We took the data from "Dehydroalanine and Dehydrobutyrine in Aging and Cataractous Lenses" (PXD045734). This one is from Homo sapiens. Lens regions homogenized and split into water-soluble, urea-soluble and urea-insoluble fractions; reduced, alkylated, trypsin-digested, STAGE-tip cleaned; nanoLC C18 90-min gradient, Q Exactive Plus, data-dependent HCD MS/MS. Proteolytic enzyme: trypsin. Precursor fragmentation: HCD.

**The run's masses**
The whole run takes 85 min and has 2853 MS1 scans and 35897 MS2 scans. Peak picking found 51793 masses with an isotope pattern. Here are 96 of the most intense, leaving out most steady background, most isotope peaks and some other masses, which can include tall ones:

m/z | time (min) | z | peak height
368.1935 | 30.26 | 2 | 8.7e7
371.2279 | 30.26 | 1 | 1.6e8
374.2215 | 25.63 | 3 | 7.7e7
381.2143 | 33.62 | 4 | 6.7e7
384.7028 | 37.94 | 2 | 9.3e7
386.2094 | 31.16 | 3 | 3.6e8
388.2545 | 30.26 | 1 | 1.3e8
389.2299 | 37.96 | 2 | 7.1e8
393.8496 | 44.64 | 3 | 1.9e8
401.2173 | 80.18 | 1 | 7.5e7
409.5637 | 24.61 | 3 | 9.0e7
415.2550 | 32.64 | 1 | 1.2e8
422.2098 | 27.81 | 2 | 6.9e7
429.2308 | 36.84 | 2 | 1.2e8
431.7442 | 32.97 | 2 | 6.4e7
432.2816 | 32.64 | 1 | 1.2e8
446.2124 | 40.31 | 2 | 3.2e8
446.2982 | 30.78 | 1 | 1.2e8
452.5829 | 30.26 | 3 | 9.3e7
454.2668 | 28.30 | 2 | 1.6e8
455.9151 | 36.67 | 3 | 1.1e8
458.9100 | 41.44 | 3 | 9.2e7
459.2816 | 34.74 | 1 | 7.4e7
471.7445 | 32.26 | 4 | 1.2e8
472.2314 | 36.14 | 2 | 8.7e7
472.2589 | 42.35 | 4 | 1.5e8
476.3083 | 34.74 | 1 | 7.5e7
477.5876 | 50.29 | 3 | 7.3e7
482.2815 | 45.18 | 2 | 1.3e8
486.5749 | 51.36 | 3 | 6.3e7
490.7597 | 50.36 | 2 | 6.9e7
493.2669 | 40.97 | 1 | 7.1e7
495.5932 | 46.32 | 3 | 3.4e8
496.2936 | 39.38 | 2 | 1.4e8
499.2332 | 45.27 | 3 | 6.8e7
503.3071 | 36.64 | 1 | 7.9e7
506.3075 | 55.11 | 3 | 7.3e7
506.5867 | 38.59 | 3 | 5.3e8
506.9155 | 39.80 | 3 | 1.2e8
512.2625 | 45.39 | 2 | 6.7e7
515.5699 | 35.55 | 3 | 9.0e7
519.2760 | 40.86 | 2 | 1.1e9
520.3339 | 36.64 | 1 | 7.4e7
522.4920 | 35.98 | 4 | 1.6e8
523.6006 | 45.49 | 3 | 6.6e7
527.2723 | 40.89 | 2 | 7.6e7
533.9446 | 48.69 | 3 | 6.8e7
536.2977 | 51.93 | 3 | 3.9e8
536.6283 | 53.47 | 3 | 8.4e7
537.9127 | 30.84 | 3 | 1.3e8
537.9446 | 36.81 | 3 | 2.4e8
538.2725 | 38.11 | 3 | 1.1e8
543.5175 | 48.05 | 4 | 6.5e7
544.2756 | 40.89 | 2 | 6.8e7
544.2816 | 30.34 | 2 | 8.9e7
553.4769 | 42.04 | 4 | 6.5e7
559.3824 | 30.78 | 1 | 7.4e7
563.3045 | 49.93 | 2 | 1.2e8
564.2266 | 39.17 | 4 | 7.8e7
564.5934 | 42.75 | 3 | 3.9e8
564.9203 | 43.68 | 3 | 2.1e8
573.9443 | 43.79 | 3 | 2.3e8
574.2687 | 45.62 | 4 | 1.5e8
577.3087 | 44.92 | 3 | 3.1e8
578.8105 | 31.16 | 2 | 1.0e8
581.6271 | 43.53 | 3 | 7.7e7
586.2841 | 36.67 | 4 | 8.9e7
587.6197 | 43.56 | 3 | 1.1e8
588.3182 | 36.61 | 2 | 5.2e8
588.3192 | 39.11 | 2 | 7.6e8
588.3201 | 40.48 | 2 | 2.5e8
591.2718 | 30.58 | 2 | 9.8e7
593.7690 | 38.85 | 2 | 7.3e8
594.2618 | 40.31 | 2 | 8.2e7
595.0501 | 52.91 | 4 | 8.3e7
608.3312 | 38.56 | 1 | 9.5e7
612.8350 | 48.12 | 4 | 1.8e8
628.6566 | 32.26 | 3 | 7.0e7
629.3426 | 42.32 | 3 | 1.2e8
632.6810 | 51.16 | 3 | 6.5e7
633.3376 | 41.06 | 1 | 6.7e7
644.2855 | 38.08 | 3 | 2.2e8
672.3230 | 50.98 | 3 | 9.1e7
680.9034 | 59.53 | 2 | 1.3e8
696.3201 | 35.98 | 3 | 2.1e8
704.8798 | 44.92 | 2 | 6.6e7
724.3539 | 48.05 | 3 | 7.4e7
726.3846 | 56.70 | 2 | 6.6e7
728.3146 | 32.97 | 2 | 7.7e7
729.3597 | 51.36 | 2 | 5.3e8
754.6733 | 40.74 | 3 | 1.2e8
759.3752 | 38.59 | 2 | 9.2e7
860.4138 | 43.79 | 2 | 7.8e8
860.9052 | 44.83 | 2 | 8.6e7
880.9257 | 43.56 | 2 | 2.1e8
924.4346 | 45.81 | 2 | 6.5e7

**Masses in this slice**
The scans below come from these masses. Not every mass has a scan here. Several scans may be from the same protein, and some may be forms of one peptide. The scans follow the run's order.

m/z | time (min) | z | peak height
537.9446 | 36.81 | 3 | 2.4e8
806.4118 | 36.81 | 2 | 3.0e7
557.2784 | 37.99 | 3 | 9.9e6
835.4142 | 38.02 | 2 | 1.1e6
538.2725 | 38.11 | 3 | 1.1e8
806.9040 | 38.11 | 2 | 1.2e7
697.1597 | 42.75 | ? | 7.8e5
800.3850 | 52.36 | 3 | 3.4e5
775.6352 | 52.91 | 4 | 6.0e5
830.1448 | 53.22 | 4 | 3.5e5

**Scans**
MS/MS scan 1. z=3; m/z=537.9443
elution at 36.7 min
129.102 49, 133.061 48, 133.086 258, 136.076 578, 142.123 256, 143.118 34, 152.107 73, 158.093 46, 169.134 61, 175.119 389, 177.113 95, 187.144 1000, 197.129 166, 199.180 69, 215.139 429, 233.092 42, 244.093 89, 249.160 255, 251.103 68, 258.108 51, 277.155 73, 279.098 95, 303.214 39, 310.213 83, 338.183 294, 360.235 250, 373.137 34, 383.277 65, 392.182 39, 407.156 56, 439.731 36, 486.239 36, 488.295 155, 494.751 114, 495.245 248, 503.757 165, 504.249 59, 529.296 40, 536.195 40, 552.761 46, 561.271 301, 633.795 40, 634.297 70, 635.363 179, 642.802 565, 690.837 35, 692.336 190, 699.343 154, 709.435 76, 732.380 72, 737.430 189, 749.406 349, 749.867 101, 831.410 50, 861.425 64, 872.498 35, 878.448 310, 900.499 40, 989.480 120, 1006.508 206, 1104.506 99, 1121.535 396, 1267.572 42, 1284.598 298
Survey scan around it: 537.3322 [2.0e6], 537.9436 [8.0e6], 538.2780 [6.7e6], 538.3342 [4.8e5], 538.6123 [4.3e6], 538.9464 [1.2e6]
Peptide: ITIYDQENFQGKR
Confidence in the match: near certain, 99%
Source protein: Beta-crystallin A3 (CRYBA1, P05813)
Marked peaks: 175.119 = y1+; 303.214 = y2+; 360.235 = y3+; 488.295 = y4+; 635.363 = y5+; 749.406 = y6+; 878.448 = y7+; 439.731 = y7++; 1006.508 = y8+; 503.757 = y8++; 1121.535 = y9+; 561.271 = y9++; 1284.598 = y10+; 642.802 = y10++; 699.343 = y11++; 749.867 = y12++; 215.139 = b2+; 158.093 = y1-NH3+; 732.380 = y6-NH3+; 861.425 = y7-NH3+; 989.480 = y8-NH3+; 494.751 = y8-H2O++; 495.245 = y8-NH3++; 1104.506 = y9-NH3+; 552.761 = y9-NH3++; 1267.572 = y10-NH3+; 633.795 = y10-H2O++; 690.837 = y11-NH3++; 197.129 = b2-H2O+; 310.213 = b3-H2O+; 187.144 = a2+; 244.093 = int(DQ); 249.160 = int(IY-CO); 251.103 = int(YD-CO); 258.108 = int(QE); 277.155 = int(IY); 279.098 = int(YD); 373.137 = int(DQE); 392.182 = int(IYD); 407.156 = int(YDQ); 536.195 = int(YDQE); 136.076 = immonium Y

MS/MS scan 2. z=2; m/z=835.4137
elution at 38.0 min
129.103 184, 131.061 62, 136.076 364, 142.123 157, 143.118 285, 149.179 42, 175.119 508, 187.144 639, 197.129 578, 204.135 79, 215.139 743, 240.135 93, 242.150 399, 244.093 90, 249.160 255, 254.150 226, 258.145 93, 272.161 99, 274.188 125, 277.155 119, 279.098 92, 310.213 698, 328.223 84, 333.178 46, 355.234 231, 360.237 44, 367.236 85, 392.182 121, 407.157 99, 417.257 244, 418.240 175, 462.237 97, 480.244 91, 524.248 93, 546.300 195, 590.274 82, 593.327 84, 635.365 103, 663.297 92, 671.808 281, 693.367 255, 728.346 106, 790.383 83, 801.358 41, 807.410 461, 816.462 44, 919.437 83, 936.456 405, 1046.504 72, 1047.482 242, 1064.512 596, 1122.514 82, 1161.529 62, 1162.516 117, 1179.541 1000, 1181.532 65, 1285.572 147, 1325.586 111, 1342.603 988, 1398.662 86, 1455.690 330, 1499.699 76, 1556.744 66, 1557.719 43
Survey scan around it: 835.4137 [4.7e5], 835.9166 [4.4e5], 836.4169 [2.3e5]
Compared with scan 1, this peptide measures about 58.00 Da heavier. Recurring here: that scan's b2+ and y1+. Shifted by that mass: that scan's y3+ to 418.240, y4+ to 546.300, y5+ to 693.367, y6+ to 807.410, y7+ to 936.456.
Peptide: ITIYDQENFQGK[Carboxymethyl]R
Confidence in the match: likely, 70%
Next best: something unlisted - long shot, 30%
Source protein: Beta-crystallin A3 (CRYBA1, P05813), if the peptide is right
Marked peaks: 175.119 = y1+; 418.240 = y3+; 546.300 = y4+; 693.367 = y5+; 807.410 = y6+; 936.456 = y7+; 1064.512 = y8+; 1179.541 = y9+; 590.274 = y9++; 1342.603 = y10+; 671.808 = y10++; 1455.690 = y11+; 728.346 = y11++; 1556.744 = y12+; 215.139 = b2+; 328.223 = b3+; 790.383 = y6-NH3+; 919.437 = y7-NH3+; 1046.504 = y8-H2O+; 1047.482 = y8-NH3+; 524.248 = y8-NH3++; 1161.529 = y9-H2O+; 1162.516 = y9-NH3+; 1325.586 = y10-NH3+; 663.297 = y10-NH3++; 197.129 = b2-H2O+; 310.213 = b3-H2O+; 187.144 = a2+; 244.093 = int(DQ); 249.160 = int(IY-CO); 277.155 = int(IY); 279.098 = int(YD); 392.182 = int(IYD); 407.157 = int(YDQ); 136.076 = immonium Y

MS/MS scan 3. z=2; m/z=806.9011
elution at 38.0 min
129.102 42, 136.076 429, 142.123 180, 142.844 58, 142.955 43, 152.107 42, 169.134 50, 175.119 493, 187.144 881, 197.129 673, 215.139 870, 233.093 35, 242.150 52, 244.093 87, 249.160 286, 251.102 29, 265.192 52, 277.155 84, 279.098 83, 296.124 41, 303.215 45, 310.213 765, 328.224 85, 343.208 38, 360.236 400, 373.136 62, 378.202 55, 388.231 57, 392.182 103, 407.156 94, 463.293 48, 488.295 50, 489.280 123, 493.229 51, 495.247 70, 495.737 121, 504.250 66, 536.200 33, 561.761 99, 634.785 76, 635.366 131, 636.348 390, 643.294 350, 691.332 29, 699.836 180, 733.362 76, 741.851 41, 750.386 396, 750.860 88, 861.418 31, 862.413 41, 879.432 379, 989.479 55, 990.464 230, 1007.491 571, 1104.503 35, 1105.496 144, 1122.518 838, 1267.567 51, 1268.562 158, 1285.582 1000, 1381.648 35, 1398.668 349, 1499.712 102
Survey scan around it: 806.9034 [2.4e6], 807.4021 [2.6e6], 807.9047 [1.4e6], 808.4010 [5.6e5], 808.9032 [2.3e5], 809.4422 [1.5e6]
Against scan 1, this peptide measures about 0.98 Da heavier. The peaks in common include scan 1's b2+, y1+, y2+ and y3+. Moved by the same mass: scan 1's y4+ to 489.280, y5+ to 636.348, y6+ to 750.386, y7+ to 879.432, y8+ to 1007.491.
Peptide: ITIYDQENFQ[Deamidated]GKR
Confidence in the match: very likely, 90%
Next best: ITIYDQEN[Deamidated]FQGKR - long shot, 5%
Source protein: Beta-crystallin A3 (CRYBA1, P05813)
Marked peaks for the first candidate: 175.119 = y1+; 303.215 = y2+; 360.236 = y3+; 489.280 = y4+; 636.348 = y5+; 750.386 = y6+; 879.432 = y7+; 1007.491 = y8+; 504.250 = y8++; 1122.518 = y9+; 561.761 = y9++; 1285.582 = y10+; 643.294 = y10++; 1398.668 = y11+; 699.836 = y11++; 1499.712 = y12+; 215.139 = b2+; 328.224 = b3+; 343.208 = y3-NH3+; 733.362 = y6-NH3+; 861.418 = y7-H2O+; 862.413 = y7-NH3+; 989.479 = y8-H2O+; 990.464 = y8-NH3+; 495.247 = y8-H2O++; 495.737 = y8-NH3++; 1104.503 = y9-H2O+; 1105.496 = y9-NH3+; 1267.567 = y10-H2O+; 1268.562 = y10-NH3+; 634.785 = y10-NH3++; 1381.648 = y11-NH3+; 741.851 = y12-NH3++; 197.129 = b2-H2O+; 310.213 = b3-H2O+; 187.144 = a2+; 244.093 = int(DQ); 249.160 = int(IY-CO); 251.102 = int(YD-CO); 277.155 = int(IY); 279.098 = int(YD); 373.136 = int(DQE); 378.202 = int(TIY); 392.182 = int(IYD); 407.156 = int(YDQ); 493.229 = int(TIYD); 536.200 = int(YDQE); 136.076 = immonium Y

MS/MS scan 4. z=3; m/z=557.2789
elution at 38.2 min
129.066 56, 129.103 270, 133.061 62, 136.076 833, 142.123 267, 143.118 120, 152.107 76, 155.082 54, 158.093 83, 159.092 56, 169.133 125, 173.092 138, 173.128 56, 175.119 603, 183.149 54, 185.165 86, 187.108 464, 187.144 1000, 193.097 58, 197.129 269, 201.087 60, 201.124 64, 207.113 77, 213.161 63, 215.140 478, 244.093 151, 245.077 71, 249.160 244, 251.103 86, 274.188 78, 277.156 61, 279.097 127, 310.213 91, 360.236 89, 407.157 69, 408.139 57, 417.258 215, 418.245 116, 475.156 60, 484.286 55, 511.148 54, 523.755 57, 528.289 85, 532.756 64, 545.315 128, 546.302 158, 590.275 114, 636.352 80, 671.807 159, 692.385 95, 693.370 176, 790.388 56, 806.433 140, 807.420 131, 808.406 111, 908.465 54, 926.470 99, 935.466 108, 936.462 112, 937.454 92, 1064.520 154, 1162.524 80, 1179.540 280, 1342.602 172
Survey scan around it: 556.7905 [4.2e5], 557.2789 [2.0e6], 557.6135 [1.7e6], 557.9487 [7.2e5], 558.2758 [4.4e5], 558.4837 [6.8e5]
Compared with scan 1, the neutral mass is about 58.00 Da heavier. Recurring here: scan 1's b2+ and y1+. Moved by the same mass: scan 1's y3+ to 418.245, y4+ to 546.302, y5+ to 693.370, y6+ to 807.420, y7+ to 936.462.
Peptide: ITIYDQENFQGK[Carboxymethyl]R
Confidence in the match: likely, 70%
Next best: something unlisted - long shot, 30%
Source protein: Beta-crystallin A3 (CRYBA1, P05813), if the peptide is right
Marked peaks: 175.119 = y1+; 418.245 = y3+; 546.302 = y4+; 693.370 = y5+; 807.420 = y6+; 936.462 = y7+; 1064.520 = y8+; 532.756 = y8++; 1179.540 = y9+; 590.275 = y9++; 1342.602 = y10+; 671.807 = y10++; 215.140 = b2+; 158.093 = y1-NH3+; 528.289 = y4-H2O+; 790.388 = y6-NH3+; 523.755 = y8-H2O++; 1162.524 = y9-NH3+; 197.129 = b2-H2O+; 310.213 = b3-H2O+; 187.144 = a2+; 244.093 = int(DQ); 249.160 = int(IY-CO); 251.103 = int(YD-CO); 277.156 = int(IY); 279.097 = int(YD); 407.157 = int(YDQ); 136.076 = immonium Y

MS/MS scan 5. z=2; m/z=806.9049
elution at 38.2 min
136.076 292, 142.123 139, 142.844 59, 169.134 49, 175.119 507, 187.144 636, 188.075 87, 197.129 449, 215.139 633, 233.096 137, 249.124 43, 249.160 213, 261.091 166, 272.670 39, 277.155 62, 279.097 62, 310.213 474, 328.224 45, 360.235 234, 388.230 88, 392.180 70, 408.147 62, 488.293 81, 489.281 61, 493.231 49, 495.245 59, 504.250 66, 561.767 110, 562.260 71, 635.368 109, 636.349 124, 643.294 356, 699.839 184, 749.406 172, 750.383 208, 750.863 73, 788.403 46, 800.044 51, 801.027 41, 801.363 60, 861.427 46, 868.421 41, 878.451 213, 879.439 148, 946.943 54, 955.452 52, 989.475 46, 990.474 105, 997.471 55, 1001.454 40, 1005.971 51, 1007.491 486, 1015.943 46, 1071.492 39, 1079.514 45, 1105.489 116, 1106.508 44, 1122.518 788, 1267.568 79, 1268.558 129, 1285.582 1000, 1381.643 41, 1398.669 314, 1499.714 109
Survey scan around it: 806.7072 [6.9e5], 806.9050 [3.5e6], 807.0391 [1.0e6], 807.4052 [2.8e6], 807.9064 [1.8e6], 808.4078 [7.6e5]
Same precursor as scan 3 and at about the same time. Recurring here: scan 3's y8++, y9+, y9++, y10+, y10++, y11+, y11++ and y12+.
Peptide: ITIYDQENFQ[Deamidated]GKR
Confidence in the match: likely, 65%
Next best: ITIYDQ[Deamidated]ENFQGKR - long shot, 20%; ITIYDQEN[Deamidated]FQGKR - long shot, 10%
Source protein: Beta-crystallin A3 (CRYBA1, P05813)
Marked peaks for the first candidate: 175.119 = y1+; 360.235 = y3+; 489.281 = y4+; 636.349 = y5+; 750.383 = y6+; 879.439 = y7+; 1007.491 = y8+; 504.250 = y8++; 1122.518 = y9+; 561.767 = y9++; 1285.582 = y10+; 643.294 = y10++; 1398.669 = y11+; 699.839 = y11++; 1499.714 = y12+; 215.139 = b2+; 328.224 = b3+; 861.427 = y7-H2O+; 989.475 = y8-H2O+; 990.474 = y8-NH3+; 495.245 = y8-H2O++; 1105.489 = y9-NH3+; 1267.568 = y10-H2O+; 1268.558 = y10-NH3+; 1381.643 = y11-NH3+; 197.129 = b2-H2O+; 310.213 = b3-H2O+; 1106.508 = b9-H2O+; 187.144 = a2+; 249.160 = int(IY-CO); 277.155 = int(IY); 279.097 = int(YD); 392.180 = int(IYD); 493.231 = int(TIYD); 136.076 = immonium Y

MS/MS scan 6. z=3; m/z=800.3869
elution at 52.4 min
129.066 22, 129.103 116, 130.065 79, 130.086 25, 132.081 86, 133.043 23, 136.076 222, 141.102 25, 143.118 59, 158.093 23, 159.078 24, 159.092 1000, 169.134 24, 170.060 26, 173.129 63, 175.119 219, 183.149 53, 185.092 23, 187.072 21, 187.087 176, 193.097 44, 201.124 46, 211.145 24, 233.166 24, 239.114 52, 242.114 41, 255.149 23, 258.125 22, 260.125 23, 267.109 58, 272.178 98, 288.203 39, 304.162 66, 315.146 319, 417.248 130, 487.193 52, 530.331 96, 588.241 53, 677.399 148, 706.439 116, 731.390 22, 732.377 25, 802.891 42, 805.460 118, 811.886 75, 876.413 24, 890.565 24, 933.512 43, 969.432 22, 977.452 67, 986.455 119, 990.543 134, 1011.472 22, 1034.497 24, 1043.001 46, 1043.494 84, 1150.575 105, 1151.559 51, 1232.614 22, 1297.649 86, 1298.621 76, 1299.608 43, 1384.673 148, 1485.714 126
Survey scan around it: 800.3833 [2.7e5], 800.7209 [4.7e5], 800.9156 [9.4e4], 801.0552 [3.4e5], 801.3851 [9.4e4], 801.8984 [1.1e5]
Peptide: GAWIGYEHTSFC[Carbamidomethyl]GQQFILER
Confidence in the match: near certain, 99%
Source protein: Beta-crystallin A3 (CRYBA1, P05813)
Marked peaks: 175.119 = y1+; 304.162 = y2+; 417.248 = y3+; 530.331 = y4+; 677.399 = y5+; 805.460 = y6+; 933.512 = y7+; 990.543 = y8+; 1150.575 = y9+; 1297.649 = y10+; 1384.673 = y11+; 1485.714 = y12+; 811.886 = y13++; 876.413 = y14++; 986.455 = y16++; 1043.001 = y17++; 129.066 = b2+; 315.146 = b3+; 158.093 = y1-NH3+; 802.891 = y13-H2O++; 977.452 = y16-H2O++; 1034.497 = y17-NH3++; 239.114 = int(HT); 258.125 = int(AW); 267.109 = int(EH); 487.193 = int(GYEH); 133.043 = immonium C(cam); 136.076 = immonium Y; 159.092 = immonium W; 1043.494 = y17++ iso1

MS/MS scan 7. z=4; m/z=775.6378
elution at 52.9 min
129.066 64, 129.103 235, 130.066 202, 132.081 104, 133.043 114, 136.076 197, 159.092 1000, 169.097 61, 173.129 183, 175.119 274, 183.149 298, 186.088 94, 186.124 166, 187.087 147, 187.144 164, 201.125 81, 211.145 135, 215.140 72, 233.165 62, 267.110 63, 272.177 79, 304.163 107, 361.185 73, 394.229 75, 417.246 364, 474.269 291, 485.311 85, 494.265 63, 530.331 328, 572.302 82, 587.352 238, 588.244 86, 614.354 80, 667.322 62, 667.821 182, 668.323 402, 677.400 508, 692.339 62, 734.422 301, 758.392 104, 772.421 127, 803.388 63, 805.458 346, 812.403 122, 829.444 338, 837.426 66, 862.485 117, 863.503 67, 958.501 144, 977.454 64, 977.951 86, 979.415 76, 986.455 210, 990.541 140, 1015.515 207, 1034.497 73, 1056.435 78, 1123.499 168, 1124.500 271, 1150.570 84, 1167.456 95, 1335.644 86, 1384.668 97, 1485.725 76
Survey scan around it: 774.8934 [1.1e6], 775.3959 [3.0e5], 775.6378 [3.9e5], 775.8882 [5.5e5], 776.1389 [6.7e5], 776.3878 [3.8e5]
Against scan 6, the neutral mass is about 700.38 Da heavier. Recurring here: that scan's y4+, y5+, y6+, y8+, y9+, y11+, y12+ and y16++. Shifted by that mass: scan 6's b2+ to 829.444 (b8+ here), b3+ to 1015.515 (b9+ here).
Peptide: SLK[Carbamidomethyl]VESGAWIGYEHTSFC[Carbamidomethyl]GQQFILER
Confidence in the match: toss-up, 55%
Next best: [Carbamidomethyl]-SLKVESGAWIGYEHTSFC[Carbamidomethyl]GQQFILER - long shot, 15%; something unlisted - long shot, 30%
Source protein: Beta-crystallin A3 (CRYBA1, P05813), if the peptide is right
Marked peaks for the first candidate: 175.119 = y1+; 304.163 = y2+; 417.246 = y3+; 530.331 = y4+; 677.400 = y5+; 805.458 = y6+; 990.541 = y8+; 1150.570 = y9+; 1384.668 = y11+; 1485.725 = y12+; 986.455 = y16++; 201.125 = b2+; 485.311 = b4+; 614.354 = b5+; 829.444 = b8+; 1015.515 = b9+; 394.229 = y6-H2O++; 977.454 = y16-H2O++; 977.951 = y16-NH3++; 173.129 = a2+; 129.066 = int(GA); 186.088 = int(GQ); 267.110 = int(EH); 133.043 = immonium C(cam); 136.076 = immonium Y; 159.092 = immonium W

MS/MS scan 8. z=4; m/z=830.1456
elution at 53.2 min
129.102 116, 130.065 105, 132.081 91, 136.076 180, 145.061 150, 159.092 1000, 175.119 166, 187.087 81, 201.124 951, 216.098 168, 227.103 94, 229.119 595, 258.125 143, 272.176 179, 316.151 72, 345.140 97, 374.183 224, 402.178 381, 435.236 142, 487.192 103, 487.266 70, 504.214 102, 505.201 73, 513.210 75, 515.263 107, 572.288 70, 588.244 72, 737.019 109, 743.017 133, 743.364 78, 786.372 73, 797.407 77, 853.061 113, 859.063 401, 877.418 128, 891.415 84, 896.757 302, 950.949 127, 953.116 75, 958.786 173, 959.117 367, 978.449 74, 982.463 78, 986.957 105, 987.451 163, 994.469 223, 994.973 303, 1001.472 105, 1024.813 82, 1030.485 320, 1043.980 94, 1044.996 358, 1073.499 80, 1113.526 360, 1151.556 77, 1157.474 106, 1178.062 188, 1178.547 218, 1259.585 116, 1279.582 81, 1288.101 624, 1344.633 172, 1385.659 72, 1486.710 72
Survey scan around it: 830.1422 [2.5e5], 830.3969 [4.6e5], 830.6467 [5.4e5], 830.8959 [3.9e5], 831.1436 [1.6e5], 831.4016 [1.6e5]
Peptide: VESGAWIGYEHTSFC[Carbamidomethyl]GQQ[Deamidated]FILERGEYPR
Confidence in the match: toss-up, 45%
Next best: VESGAWIGYEHTSFC[Carbamidomethyl]GQ[Deamidated]QFILERGEYPR - toss-up, 45%
Source protein: Beta-crystallin A3 (CRYBA1, P05813)
Marked peaks for the first candidate: 175.119 = y1+; 272.176 = y2+; 435.236 = y3+; 797.407 = y13++; 877.418 = y14++; 950.949 = y15++; 994.469 = y16++; 1044.996 = y17++; 1113.526 = y18++; 1259.585 = y20++; 1288.101 = y21++; 859.063 = y21+++; 1344.633 = y22++; 896.757 = y22+++; 958.786 = y23+++; 982.463 = y24+++; 1001.472 = y25+++; 1030.485 = y26+++; 1073.499 = y27+++; 229.119 = b2+; 316.151 = b3+; 1279.582 = y21-NH3++; 201.124 = a2+; 145.061 = int(SG); 216.098 = int(SGA); 258.125 = int(AW); 345.140 = int(ESGA); 402.178 = int(SGAW); 487.192 = int(GYEH); 136.076 = immonium Y; 159.092 = immonium W; 959.117 = y23+++ iso1; 994.973 = y16++ iso1

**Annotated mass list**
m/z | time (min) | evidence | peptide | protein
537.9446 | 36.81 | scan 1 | ITIYDQENFQGKR | CRYBA1
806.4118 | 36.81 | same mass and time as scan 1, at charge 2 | ITIYDQENFQGKR | CRYBA1
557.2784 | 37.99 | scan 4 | ITIYDQENFQGK[Carboxymethyl]R (uncertain) | CRYBA1, if the peptide is right
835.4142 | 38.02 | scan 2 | ITIYDQENFQGK[Carboxymethyl]R (uncertain) | CRYBA1, if the peptide is right
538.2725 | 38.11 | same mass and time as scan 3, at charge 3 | ITIYDQENFQ[Deamidated]GKR (site uncertain) | CRYBA1
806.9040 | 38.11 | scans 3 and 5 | ITIYDQENFQ[Deamidated]GKR (site uncertain) | CRYBA1
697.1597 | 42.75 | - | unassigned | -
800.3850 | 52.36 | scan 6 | GAWIGYEHTSFC[Carbamidomethyl]GQQFILER | CRYBA1
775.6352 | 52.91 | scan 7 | SLK[Carbamidomethyl]VESGAWIGYEHTSFC[Carbamidomethyl]GQQFILER (uncertain) | CRYBA1, if the peptide is right
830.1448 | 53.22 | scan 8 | VESGAWIGYEHTSFC[Carbamidomethyl]GQQ[Deamidated]FILERGEYPR (site uncertain) | CRYBA1

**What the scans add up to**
- Scans 1, 3, 5, 6 and 8: 3 peptides of Beta-crystallin A3 (CRYBA1, P05813). These scans cover residues 33-45 and 68-95 of its 215 residues. Scans 2, 4 and 7 may belong here too.